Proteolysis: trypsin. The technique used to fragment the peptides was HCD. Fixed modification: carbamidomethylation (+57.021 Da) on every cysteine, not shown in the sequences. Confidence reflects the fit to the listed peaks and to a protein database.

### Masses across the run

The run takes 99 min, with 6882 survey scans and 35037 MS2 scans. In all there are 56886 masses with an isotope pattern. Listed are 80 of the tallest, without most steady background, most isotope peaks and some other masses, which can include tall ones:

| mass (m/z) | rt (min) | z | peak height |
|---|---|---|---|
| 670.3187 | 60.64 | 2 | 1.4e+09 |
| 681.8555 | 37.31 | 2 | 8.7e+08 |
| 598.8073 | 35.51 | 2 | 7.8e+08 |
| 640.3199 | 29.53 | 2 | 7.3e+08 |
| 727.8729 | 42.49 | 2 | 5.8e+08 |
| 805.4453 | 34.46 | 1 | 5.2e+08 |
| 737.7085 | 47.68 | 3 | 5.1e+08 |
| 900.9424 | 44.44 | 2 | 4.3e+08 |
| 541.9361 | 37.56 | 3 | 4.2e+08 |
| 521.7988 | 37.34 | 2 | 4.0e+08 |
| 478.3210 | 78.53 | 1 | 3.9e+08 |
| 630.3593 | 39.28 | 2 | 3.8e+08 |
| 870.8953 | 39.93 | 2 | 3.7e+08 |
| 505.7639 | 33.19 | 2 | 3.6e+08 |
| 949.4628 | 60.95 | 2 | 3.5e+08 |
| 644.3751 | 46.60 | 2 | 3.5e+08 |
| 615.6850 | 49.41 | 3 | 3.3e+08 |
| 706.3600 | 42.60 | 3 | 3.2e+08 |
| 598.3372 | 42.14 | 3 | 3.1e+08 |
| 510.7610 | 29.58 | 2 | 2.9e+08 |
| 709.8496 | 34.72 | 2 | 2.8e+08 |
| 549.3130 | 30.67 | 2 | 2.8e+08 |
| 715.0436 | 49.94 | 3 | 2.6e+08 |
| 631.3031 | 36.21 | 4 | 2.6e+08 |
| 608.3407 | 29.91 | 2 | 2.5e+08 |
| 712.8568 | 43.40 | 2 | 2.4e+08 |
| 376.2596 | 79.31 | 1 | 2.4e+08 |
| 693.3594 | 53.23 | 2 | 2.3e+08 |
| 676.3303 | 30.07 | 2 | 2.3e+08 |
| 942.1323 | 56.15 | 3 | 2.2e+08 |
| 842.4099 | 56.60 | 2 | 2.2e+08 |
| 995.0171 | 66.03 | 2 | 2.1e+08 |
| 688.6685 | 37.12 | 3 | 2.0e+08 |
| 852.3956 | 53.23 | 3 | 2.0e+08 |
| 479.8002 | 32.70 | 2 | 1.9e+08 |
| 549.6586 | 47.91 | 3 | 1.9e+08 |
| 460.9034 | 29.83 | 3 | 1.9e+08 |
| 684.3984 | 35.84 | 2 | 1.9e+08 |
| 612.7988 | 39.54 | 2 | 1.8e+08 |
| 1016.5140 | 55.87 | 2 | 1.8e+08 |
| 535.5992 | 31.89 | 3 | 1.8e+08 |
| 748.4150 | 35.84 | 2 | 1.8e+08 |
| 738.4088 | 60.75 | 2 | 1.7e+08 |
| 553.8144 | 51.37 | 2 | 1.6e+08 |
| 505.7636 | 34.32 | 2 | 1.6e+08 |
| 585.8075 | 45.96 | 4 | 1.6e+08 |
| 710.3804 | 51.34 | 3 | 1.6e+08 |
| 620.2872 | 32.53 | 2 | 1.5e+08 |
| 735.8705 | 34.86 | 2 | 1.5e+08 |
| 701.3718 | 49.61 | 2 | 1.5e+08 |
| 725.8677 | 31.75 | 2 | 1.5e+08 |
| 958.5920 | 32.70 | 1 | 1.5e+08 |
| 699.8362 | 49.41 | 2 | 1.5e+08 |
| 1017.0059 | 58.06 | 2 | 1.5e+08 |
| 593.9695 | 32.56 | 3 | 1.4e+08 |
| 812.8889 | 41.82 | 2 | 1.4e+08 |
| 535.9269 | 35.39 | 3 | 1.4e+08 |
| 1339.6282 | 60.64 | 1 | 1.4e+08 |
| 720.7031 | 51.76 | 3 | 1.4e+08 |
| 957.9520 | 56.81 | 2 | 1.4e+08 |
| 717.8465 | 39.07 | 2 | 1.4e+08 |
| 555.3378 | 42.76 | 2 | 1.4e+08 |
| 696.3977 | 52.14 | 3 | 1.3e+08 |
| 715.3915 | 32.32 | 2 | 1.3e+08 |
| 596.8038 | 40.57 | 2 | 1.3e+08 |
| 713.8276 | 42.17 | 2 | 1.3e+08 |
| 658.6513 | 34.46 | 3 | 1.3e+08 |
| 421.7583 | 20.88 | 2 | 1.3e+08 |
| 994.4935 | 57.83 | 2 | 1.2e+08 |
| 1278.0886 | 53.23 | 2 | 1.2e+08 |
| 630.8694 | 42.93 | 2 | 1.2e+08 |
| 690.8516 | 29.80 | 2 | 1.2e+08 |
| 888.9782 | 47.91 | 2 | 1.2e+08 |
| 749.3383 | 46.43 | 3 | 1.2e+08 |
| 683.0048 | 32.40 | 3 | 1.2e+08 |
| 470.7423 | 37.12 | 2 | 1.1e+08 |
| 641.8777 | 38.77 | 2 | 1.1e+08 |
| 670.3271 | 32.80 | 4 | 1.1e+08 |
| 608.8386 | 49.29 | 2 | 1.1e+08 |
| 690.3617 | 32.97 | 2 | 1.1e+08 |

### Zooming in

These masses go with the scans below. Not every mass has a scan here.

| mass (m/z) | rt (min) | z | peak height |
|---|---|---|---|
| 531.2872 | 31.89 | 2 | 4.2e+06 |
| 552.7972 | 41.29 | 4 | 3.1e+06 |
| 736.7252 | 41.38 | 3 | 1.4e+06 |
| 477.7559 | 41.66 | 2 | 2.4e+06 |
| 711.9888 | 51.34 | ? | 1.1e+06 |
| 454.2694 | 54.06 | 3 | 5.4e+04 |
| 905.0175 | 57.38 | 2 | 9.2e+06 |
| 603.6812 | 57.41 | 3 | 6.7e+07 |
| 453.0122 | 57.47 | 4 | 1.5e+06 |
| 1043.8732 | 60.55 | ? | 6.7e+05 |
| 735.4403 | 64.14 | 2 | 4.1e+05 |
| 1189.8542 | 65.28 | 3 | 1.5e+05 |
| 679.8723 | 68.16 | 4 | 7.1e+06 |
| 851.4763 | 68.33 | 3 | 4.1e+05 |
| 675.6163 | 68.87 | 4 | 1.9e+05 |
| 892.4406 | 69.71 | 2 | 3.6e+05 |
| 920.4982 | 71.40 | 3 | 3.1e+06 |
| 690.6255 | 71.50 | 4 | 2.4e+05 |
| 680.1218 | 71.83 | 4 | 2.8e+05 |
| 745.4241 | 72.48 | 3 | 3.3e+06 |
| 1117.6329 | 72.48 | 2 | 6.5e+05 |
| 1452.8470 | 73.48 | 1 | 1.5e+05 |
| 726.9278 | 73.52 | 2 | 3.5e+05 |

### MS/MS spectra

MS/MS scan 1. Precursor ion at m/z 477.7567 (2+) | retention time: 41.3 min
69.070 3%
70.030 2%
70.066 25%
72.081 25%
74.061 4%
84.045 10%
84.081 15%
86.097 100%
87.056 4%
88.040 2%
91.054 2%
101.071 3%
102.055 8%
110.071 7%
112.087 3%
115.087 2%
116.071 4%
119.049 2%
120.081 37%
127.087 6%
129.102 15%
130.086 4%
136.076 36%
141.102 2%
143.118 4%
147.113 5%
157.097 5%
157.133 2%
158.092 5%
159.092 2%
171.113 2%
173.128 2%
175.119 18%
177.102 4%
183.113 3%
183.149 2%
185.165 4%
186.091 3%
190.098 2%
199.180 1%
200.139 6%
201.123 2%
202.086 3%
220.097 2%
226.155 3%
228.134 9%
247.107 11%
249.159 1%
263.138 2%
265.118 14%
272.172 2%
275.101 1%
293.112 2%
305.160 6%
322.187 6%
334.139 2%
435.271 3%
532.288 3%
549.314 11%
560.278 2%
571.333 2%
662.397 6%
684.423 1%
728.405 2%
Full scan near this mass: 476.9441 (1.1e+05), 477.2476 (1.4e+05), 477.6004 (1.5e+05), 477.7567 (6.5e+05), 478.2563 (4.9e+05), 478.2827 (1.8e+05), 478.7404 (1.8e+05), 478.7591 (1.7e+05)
Candidates:
1) EYINIFR 98%
Matched peaks: 86.10: Imm-L/I, 120.08: Imm-F, 136.08: Imm-Y, 175.12: y1+, 265.12: a2+, 549.31: y4+, 84.05: Imm-E-H2O, 228.13: int. IN, 102.06: a1+, 322.19: y2+, 662.40: y5+, 200.14: int. IN-CO, 305.16: y2-NH3+, 158.09: y1-NH3+, 87.06: Imm-N, 435.27: y3+, 532.29: y4-NH3+, 112.09: Imm-R-NH3, 293.11: b2+, 275.10: b2-H2O+

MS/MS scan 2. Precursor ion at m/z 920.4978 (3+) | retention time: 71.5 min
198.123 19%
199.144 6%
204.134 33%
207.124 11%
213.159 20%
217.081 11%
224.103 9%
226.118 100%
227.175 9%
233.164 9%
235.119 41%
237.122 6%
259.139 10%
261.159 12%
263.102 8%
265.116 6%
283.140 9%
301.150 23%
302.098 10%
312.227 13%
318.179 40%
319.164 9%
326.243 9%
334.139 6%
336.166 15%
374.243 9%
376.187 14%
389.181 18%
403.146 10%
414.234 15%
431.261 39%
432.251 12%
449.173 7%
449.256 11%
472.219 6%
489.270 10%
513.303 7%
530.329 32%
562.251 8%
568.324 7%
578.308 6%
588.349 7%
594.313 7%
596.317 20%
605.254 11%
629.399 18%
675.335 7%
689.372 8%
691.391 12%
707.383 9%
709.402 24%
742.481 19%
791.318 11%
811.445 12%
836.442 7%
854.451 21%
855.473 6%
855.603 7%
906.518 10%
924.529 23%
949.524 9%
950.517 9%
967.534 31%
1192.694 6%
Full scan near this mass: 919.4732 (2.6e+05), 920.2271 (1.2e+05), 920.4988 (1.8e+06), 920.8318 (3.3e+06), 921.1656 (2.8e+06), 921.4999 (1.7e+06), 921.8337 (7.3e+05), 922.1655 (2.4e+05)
Candidates:
1) SK[Carbamyl]PHTLFLPQYTDADFILVVLNGK 40%
Matched peaks: 318.18: y3+, 431.26: y4+, 204.13: y2+, 530.33: y5+, 967.53: b8+, 709.40: int. PHTLFL, 301.15: y3-NH3+, 854.45: b7+, 596.32: int. PHTLF, 742.48: y7+, 389.18: int. PQY, 629.40: y6+, 414.23: y4-NH3+, 336.17: int. PHT, 376.19: int. DFI, 312.23: int. LVV, 605.25: int. PQYTD, 302.10: int. DAD, 259.14: b2+, 489.27: int. DFIL, 403.15: int. TDAD, 326.24: int. ILV, 374.24: int. LFL, 949.52: b8-H2O+, 707.38: b6+, 689.37: b6-H2O+, 836.44: b7-H2O+, 513.30: y5-NH3+, 334.14: int. ADF

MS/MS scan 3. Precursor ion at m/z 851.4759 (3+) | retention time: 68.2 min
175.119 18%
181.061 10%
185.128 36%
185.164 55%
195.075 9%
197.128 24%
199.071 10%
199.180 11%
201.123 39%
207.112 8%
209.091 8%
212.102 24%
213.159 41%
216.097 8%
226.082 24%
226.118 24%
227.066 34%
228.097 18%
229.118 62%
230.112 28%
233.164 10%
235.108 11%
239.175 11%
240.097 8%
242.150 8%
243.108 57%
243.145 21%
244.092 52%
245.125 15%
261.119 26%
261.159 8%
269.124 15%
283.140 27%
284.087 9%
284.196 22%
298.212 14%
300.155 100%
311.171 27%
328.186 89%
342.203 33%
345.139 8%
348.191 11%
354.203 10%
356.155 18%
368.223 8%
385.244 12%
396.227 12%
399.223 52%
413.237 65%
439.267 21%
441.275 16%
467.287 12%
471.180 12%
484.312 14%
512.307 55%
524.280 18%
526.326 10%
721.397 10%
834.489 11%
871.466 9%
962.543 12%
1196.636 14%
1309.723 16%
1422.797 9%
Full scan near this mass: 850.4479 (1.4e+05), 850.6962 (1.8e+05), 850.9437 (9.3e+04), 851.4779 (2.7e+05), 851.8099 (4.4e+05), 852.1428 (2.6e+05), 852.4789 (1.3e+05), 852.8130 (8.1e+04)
Candidates:
1) VLDLAIPVNKPGQLQSFLLSGTQN 60%
Matched peaks: 300.16: int. DLA, 328.19: b3+, 413.24: int. LDLA, 243.11: y2-H2O+, 512.31: b5+, 185.16: a2+, 244.09: y2-NH3+, 213.16: b2+, 342.20: int. LDL, 311.17: int. PVN, 283.14: int. PGQ, 261.12: y2+, 439.27: int. PVNK, 524.28: int. PGQLQ, 441.28: b4+, 484.31: a5+, 298.21: int. LAI, 396.23: int. PGQL, 348.19: int. SFL, 345.14: y3-NH3+

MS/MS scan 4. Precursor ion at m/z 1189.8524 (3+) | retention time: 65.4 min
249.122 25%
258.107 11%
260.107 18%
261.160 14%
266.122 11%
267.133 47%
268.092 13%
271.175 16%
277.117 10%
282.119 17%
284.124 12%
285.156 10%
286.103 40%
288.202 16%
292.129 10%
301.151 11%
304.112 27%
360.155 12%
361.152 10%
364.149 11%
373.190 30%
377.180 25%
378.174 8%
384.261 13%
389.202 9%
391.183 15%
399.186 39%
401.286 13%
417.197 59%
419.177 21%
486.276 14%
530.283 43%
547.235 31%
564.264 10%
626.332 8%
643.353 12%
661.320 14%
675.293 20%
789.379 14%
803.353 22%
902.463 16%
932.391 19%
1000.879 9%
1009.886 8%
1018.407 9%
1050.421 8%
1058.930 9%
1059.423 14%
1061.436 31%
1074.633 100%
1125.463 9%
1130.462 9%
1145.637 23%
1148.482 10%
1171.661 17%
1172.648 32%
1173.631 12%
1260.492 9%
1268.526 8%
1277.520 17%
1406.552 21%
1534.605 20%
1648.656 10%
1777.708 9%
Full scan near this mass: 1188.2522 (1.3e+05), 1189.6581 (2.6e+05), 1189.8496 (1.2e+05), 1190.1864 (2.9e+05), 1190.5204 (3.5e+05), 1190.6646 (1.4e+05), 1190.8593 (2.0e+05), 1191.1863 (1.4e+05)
Candidates:
1) SGHHQQQEESEEQNEGNSVLSGFSSEFLAQTF 90%
Matched peaks: 267.13: y2+, 286.10: int. SSE-H2O, 547.24: b5+, 1061.44: b9+, 304.11: int. SSE, 249.12: y2-H2O+, 377.18: y3-H2O+, 803.35: b7+, 1406.55: b12+, 419.18: b4+, 1534.61: b13+, 675.29: b6+, 932.39: b8+, 1277.52: b11+, 282.12: b3+, 391.18: a4+, 1059.42: b19-NH3++, 364.15: int. SEF, 301.15: int. NSV, 292.13: int. SGF, 1648.66: b14+, 1018.41: b18++, 1130.46: b10-H2O+, 1777.71: b15+, 1058.93: b19-H2O++, 1260.49: b11-NH3+, 1009.89: b18-NH3++

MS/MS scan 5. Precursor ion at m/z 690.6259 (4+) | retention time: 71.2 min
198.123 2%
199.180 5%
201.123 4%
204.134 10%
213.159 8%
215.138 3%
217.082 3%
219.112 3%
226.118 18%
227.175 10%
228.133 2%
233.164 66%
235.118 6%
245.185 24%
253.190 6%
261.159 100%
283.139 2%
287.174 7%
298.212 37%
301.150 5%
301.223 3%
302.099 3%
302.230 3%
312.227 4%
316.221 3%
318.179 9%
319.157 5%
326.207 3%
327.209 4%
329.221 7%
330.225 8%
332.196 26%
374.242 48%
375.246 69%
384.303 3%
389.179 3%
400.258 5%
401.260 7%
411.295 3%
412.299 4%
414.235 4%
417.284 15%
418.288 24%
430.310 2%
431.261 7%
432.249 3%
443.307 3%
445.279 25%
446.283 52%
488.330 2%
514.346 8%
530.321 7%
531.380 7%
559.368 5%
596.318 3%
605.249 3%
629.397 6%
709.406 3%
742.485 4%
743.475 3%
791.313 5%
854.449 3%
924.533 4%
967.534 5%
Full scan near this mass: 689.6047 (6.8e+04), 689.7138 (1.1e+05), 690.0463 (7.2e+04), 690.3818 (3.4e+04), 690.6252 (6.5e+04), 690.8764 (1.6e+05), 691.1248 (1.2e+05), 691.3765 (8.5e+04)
Candidates:
1) SK[Carbamyl]PHTLFLPQYTDADFILVVLNGK 25%
2) [Carbamyl]-SKPHTLFLPQYTDADFILVVLNGK 5%
The doubt is over which residue is modified.
Matched peaks (best match): 204.13: y2+, 318.18: y3+, 431.26: y4+, 530.32: y5+, 629.40: y6+, 301.15: y3-NH3+, 967.53: b8+, 742.49: y7+, 414.24: y4-NH3+, 854.45: b7+

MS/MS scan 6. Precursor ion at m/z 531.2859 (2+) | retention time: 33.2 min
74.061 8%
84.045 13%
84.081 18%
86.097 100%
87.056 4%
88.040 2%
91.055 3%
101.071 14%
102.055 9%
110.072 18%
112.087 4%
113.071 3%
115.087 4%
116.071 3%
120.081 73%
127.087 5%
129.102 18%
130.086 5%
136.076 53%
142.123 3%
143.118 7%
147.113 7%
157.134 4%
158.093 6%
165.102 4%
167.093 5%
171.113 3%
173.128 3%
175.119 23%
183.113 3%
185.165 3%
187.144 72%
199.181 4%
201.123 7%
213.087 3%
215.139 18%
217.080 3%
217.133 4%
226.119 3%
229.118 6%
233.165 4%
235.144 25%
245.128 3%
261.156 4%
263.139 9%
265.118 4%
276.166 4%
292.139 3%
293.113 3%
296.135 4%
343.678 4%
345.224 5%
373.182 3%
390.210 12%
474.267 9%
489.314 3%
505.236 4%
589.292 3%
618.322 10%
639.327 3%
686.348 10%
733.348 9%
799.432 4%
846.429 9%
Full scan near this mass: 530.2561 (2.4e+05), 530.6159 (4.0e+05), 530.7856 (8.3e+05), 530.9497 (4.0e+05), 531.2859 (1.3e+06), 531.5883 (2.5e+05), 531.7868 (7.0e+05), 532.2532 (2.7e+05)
Candidates:
1) YVLPDEGLR 95%
Matched peaks: 86.10: Imm-L/I, 136.08: Imm-Y, 235.14: a2+, 175.12: y1+, 84.05: Imm-E-H2O, 686.35: y6+, 263.14: b2+, 474.27: y4+, 102.06: Imm-E, 158.09: y1-NH3+, 345.22: y3+, 112.09: Imm-R-NH3, 799.43: y7+, 343.68: y6++, 589.29: y5+, 245.13: b2-H2O+, 88.04: Imm-D
Probable second peptide in the scan: TLLDIDNTR [z=2] - 215.14: b2+, 276.17: y2+, 390.21: y3+, 505.24: y4+, 618.32: y5+, 733.35: y6+, 846.43: y7+

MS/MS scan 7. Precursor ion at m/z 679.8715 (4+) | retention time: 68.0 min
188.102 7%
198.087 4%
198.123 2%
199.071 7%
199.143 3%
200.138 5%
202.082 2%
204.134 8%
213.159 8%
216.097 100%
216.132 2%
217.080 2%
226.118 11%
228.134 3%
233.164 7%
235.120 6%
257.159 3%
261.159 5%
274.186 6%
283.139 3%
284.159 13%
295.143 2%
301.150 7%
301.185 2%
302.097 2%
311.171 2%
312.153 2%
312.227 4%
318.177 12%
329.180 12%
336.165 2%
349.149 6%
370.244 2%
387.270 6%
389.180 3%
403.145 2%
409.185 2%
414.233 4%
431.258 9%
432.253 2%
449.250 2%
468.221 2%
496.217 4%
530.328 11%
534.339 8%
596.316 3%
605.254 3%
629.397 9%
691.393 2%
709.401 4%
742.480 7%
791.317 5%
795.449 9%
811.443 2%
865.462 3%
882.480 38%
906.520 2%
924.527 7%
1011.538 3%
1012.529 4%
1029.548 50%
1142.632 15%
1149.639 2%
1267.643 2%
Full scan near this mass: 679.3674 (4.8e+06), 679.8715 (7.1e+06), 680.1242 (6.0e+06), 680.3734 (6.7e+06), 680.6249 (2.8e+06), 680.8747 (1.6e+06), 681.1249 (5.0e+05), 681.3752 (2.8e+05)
Candidates:
1) SKPHTLFLPQYTDADFILVVLNGK 90%
Matched peaks: 318.18: y3+, 530.33: y5+, 431.26: y4+, 629.40: y6+, 204.13: y2+, 924.53: b8+, 742.48: y7+, 301.15: y3-NH3+, 414.23: y4-NH3+, 198.12: b2-H2O+, 1149.64: b10+, 216.13: b2+, 811.44: b7+, 906.52: b8-H2O+
Probable second peptide in the scan: TNIFSNFFLVR [z=2] - 216.10: b2+, 274.19: y2+, 329.18: b3+, 387.27: y3+, 534.34: y4+, 795.45: y6+, 882.48: y7+, 1029.55: y8+, 1142.63: y9+

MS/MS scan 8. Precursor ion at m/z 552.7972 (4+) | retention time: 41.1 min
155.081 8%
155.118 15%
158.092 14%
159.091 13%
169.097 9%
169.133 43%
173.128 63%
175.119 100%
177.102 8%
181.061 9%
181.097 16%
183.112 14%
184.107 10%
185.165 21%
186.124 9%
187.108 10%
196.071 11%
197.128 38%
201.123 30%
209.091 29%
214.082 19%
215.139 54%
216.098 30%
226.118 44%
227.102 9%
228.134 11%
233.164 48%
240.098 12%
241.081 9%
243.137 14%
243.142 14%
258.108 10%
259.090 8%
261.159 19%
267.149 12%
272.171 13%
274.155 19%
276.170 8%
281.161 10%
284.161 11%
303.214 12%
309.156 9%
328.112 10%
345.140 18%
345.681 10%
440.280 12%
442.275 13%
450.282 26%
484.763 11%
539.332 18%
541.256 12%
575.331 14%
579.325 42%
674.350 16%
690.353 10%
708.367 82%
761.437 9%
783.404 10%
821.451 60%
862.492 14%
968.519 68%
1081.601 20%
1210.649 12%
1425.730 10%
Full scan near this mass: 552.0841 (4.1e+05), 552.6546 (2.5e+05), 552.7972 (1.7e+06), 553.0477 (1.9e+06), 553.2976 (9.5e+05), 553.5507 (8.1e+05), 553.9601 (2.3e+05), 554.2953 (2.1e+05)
Candidates:
1) GSSLNKPVSQEIFIEEFKR 99%
Matched peaks: 175.12: y1+, 708.37: y5+, 968.52: y7+, 821.45: y6+, 579.33: y4+, 450.28: y3+, 1081.60: y8+, 214.08: b3-H2O+, 345.14: int. SQE, 158.09: y1-NH3+, 303.21: y2+, 1210.65: y9+, 484.76: y7++, 284.16: int. PVS, 281.16: y4-H2O++, 690.35: y5-H2O+, 1425.73: y11+, 345.68: y5-H2O++

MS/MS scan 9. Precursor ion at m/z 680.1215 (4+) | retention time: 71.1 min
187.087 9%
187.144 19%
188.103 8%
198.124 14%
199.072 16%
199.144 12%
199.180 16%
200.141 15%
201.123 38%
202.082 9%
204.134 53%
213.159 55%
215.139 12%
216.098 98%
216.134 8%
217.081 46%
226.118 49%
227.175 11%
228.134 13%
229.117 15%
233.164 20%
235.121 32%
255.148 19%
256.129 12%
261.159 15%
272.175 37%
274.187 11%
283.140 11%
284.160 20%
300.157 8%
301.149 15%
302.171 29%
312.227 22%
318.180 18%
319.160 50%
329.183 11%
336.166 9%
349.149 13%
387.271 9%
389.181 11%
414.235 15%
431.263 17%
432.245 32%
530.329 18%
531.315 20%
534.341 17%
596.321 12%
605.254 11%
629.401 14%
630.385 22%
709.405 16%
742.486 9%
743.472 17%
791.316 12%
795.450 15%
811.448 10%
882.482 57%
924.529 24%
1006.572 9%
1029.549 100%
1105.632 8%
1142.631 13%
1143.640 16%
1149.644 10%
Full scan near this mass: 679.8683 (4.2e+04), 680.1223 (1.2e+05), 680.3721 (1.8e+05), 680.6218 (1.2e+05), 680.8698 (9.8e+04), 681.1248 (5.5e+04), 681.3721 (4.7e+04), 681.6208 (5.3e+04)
Relative to scan 7, this peptide measures about 1.00 Da heavier. The peaks in common include scan 7's b2+, b7+, b8+, b10+ and y2+. Shifted by that mass: scan 7's y5+ to 531.32, y6+ to 630.39, y7+ to 743.47.
Candidates:
1) SKPHTLFLPQYTDADFILVVLN[Deamidated]GK 70%
2) SKPHTLFLPQYTDADFILVVLNGK as its M+1 isotope 20%
Matched peaks (best match): 204.13: y2+, 319.16: y3+, 432.25: y4+, 924.53: b8+, 630.39: y6+, 531.32: y5+, 743.47: y7+, 301.15: y3-H2O+, 414.24: y4-H2O+, 198.12: b2-H2O+, 1149.64: b10+, 811.45: b7+, 216.13: b2+

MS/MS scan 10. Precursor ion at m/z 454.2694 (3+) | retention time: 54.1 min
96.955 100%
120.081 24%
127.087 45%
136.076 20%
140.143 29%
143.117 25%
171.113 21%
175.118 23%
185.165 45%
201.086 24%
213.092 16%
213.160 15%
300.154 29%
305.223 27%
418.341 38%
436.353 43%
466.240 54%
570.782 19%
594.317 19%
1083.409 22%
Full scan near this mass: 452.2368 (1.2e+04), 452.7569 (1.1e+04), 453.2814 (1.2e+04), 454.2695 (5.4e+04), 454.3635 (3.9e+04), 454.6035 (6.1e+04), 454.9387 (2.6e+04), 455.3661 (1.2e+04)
Candidates: no confident match

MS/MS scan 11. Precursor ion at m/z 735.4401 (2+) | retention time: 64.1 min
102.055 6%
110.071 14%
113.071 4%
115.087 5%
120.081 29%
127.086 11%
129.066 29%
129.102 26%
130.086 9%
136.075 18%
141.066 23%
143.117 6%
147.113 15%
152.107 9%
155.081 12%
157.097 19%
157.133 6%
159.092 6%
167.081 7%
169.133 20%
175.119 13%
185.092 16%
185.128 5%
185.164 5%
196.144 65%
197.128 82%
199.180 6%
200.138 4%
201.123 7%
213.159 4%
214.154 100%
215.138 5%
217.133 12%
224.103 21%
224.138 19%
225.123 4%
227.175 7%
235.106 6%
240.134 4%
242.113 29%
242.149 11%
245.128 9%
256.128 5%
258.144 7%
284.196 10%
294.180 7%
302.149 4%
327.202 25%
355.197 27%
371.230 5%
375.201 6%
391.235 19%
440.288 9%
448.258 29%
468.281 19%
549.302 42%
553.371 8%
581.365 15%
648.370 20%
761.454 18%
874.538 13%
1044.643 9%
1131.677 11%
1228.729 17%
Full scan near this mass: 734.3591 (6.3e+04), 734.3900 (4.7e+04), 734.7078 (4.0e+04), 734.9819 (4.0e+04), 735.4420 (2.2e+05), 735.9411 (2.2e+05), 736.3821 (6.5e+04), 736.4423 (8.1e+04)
Candidates:
1) QLPSGLLLVTGPFK 99%
Matched peaks: 214.15: a2+, 549.30: y5+, 120.08: Imm-F, 242.11: int. PSG, 448.26: y4+, 355.20: int. LPSG, 129.10: y1-H2O+, 224.10: int. PSG-H2O, 648.37: y6+, 224.14: b2-H2O+, 468.28: int. PSGLL, 391.24: y3+, 761.45: y7+, 1228.73: y12+, 147.11: y1+, 581.37: int. PSGLLL, 874.54: y8+, 1131.68: y11+, 242.15: b2+, 284.20: int. GLL, 130.09: y1-NH3+, 1044.64: y10+, 258.14: int. SGL, 294.18: y2+, 256.13: int. TGP, 371.23: int. SGLL, 225.12: b2-NH3+, 302.15: int. GPF, 240.13: int. SGL-H2O

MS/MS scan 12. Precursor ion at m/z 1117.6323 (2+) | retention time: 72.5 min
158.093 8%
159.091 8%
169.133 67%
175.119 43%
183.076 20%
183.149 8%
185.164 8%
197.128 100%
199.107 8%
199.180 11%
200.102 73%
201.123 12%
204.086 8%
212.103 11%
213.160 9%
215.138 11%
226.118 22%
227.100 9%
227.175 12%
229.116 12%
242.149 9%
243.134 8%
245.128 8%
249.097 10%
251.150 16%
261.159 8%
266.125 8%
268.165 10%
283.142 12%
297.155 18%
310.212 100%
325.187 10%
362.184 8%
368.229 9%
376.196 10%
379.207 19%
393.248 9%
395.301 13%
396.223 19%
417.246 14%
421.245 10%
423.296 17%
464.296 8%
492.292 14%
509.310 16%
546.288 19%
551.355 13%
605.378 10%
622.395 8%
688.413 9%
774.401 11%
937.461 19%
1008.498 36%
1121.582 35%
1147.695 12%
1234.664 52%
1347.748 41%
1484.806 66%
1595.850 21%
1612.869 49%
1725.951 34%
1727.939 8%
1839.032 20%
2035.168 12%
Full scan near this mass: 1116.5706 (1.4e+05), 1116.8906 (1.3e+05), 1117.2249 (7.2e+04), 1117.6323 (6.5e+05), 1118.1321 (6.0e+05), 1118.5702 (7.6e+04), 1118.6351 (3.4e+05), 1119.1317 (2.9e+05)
Candidates:
1) AQPVLLQHLLLAYVEEIER 99%
Matched peaks: 197.13: int. PV, 310.21: int. PVL, 200.10: b2+, 169.13: int. PV-CO, 1484.81: y12+, 1234.66: y10+, 1612.87: y13+, 175.12: y1+, 1347.75: y11+, 1008.50: y8+, 1121.58: y9+, 1725.95: y14+, 226.12: int. QP, 1595.85: y13-NH3+, 183.08: b2-NH3+, 1839.03: y15+, 396.22: b4+, 937.46: y7+, 379.21: int. LQH, 546.29: y4+, 297.16: b3+, 423.30: int. PVLL, 509.31: b5+, 251.15: int. HL, 492.29: b9-NH3++, 417.25: y3+, 551.36: int. PVLLQ, 2035.17: y17+, 229.12: int. VE, 227.18: int. LL, 201.12: int. VE-CO, 215.14: int. EI-CO, 199.18: int. LL-CO, 774.40: y6+, 325.19: int. QPV, 368.23: a4+, 242.15: int. LQ, 688.41: int. PVLLQH, 213.16: int. VL, 266.13: int. QH, 158.09: y1-NH3+, 243.13: int. EI, 185.16: int. VL-CO, 622.40: b6+

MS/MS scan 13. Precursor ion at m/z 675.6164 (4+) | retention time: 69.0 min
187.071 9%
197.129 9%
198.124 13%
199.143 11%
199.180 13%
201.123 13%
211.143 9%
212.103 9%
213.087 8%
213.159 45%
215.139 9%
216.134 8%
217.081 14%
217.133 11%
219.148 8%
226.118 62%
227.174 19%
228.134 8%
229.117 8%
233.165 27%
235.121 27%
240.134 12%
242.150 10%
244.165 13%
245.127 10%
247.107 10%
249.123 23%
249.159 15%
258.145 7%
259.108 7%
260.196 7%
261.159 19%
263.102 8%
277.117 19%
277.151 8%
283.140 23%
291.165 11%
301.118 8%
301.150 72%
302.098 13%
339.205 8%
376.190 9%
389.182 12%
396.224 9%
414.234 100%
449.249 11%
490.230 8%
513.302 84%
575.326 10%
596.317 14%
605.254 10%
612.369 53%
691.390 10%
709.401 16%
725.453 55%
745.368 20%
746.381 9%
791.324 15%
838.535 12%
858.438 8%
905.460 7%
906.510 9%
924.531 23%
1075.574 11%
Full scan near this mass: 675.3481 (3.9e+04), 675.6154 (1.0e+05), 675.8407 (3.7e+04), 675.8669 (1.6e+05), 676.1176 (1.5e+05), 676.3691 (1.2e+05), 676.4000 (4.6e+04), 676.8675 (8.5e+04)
Candidates:
1) SKPHTLFLPQYTDADFILVVLN[Ammonia-loss]GK 40%
Matched peaks: 414.23: y4+, 513.30: y5+, 301.15: y3+, 725.45: y7+, 612.37: y6+, 924.53: b8+, 283.14: y3-H2O+, 709.40: int. PHTLFL, 596.32: int. PHTLF, 198.12: b2-H2O+, 302.10: int. DAD, 389.18: int. PQY, 838.54: y8+, 449.25: int. PHTL, 605.25: int. PQYTD, 575.33: b10++, 906.51: b8-H2O+, 396.22: y4-H2O+, 339.21: int. LPQ, 216.13: b2+, 490.23: int. PQYT

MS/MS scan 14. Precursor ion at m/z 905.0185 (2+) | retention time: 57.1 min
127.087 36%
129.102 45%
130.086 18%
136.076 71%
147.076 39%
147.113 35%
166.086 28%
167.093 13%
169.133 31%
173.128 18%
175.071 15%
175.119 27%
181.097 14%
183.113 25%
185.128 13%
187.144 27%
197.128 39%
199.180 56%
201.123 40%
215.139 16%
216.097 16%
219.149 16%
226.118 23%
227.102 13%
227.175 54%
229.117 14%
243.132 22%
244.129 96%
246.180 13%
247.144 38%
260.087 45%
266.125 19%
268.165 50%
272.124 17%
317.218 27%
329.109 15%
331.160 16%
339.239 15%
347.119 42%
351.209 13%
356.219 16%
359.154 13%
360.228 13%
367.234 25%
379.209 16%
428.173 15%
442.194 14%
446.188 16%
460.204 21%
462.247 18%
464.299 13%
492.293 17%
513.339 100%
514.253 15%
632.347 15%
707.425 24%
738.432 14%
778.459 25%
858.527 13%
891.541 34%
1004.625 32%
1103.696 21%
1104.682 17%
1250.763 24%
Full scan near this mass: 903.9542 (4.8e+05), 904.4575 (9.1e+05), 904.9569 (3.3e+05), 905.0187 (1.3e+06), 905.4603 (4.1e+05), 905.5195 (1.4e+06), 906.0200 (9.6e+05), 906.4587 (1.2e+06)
Candidates:
1) LSSGDVFVILAGHPVAVK 99%
Matched peaks: 513.34: y5+, 268.17: int. PVA, 129.10: y1-H2O+, 260.09: int. SGD, 347.12: int. SSGD, 201.12: b2+, 147.11: y1+, 891.54: y9+, 1004.63: y10+, 317.22: y3+, 183.11: b2-H2O+, 367.23: int. PVAV, 778.46: y8+, 707.43: y7+, 1250.76: y12+, 460.20: b5+, 1103.70: y11+, 266.13: int. AGH, 173.13: a2+, 130.09: y1-NH3+, 272.12: int. GDV, 379.21: int. LAGH, 442.19: b5-H2O+, 246.18: y2+, 360.23: int. FVI, 359.15: int. SGDV

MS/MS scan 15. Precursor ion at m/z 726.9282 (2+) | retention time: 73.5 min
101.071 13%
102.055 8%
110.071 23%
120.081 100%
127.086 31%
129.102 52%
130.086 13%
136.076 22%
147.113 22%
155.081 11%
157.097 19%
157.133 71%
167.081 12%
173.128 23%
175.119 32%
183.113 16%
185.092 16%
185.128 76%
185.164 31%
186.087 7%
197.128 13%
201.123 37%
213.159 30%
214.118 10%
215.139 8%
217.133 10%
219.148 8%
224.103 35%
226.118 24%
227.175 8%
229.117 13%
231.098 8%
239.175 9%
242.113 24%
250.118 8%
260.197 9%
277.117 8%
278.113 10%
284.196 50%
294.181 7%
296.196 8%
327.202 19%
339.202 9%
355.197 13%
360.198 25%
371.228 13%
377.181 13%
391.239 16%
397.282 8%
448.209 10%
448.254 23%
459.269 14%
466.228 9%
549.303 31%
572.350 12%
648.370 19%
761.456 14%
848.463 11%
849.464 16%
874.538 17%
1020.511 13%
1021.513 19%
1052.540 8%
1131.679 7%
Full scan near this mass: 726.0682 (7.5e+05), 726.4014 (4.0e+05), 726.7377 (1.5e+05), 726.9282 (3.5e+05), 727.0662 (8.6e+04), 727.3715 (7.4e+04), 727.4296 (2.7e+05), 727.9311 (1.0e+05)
Against scan 11, the neutral mass is about 17.02 Da lighter. The peaks in common include that scan's y1+, y2+, y4+, y5+, y6+, y7+, y8+ and y11+.
Candidates:
1) [Gln->pyro-Glu]-QLPSGLLLVTGPFK 99%
Matched peaks: 120.08: Imm-F, 129.10: y1-H2O+, 284.20: int. GLL, 224.10: int. PSG-H2O, 549.30: y5+, 242.11: int. PSG, 448.25: y4+, 147.11: y1+, 648.37: y6+, 874.54: y8+, 761.46: y7+, 371.23: int. SGLL, 130.09: y1-NH3+, 197.13: a2+, 355.20: int. LPSG, 101.07: Imm-Q, 466.23: b5+, 397.28: int. GLLL, 294.18: y2+, 1131.68: y11+

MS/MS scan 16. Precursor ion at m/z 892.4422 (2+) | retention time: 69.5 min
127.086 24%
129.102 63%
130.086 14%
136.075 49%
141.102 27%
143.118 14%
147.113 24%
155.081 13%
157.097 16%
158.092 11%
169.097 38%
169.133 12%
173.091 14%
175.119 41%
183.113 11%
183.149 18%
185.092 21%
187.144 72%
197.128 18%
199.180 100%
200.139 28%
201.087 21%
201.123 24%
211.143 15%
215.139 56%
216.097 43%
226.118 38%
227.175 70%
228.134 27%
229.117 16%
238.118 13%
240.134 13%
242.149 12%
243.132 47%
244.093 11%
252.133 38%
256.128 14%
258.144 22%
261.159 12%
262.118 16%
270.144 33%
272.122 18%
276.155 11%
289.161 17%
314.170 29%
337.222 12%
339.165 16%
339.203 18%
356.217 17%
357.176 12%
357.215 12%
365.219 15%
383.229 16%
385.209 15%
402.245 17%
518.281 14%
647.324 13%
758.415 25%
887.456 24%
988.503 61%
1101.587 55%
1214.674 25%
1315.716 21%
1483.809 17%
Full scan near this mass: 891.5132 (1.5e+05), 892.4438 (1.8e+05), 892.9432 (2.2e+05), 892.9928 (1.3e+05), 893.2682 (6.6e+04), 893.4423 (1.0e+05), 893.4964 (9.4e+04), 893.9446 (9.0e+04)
Candidates:
1) ILEAAFNTNYEEIEK 85%
Matched peaks: 199.18: a2+, 227.18: b2+, 129.10: y1-H2O+, 136.08: Imm-Y, 314.17: int. LEA, 147.11: y1+, 258.14: y2-H2O+, 272.12: int. EAA, 356.22: b3+, 385.21: int. LEAA, 130.09: y1-NH3+, 518.28: y4+, 647.32: y5+, 276.16: y2+

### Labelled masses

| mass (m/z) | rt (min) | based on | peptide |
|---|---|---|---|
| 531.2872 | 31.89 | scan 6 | YVLPDEGLR |
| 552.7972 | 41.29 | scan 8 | GSSLNKPVSQEIFIEEFKR |
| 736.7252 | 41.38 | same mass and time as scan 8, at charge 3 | GSSLNKPVSQEIFIEEFKR |
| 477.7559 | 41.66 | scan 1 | EYINIFR |
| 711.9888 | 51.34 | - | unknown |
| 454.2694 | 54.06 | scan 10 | unknown |
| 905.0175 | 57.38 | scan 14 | LSSGDVFVILAGHPVAVK |
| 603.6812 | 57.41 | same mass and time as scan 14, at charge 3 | LSSGDVFVILAGHPVAVK |
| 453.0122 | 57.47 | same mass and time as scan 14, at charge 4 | LSSGDVFVILAGHPVAVK |
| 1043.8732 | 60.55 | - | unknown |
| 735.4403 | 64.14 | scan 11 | QLPSGLLLVTGPFK |
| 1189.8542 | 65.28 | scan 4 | SGHHQQQEESEEQNEGNSVLSGFSSEFLAQTF |
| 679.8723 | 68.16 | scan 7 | SKPHTLFLPQYTDADFILVVLNGK |
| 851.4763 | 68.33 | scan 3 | VLDLAIPVNKPGQLQSFLLSGTQN (uncertain) |
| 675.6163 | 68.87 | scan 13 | SKPHTLFLPQYTDADFILVVLN[Ammonia-loss]GK (only a guess) |
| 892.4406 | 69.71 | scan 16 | ILEAAFNTNYEEIEK |
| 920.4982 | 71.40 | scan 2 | SK[Carbamyl]PHTLFLPQYTDADFILVVLNGK (only a guess) |
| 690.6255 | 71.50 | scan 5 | SK[Carbamyl]PHTLFLPQYTDADFILVVLNGK (only a guess) |
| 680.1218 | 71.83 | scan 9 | SKPHTLFLPQYTDADFILVVLN[Deamidated]GK (modification uncertain) |
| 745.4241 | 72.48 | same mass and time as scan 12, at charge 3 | AQPVLLQHLLLAYVEEIER |
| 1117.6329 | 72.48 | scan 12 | AQPVLLQHLLLAYVEEIER |
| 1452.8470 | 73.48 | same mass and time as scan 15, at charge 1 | [Gln->pyro-Glu]-QLPSGLLLVTGPFK |
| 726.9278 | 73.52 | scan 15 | [Gln->pyro-Glu]-QLPSGLLLVTGPFK |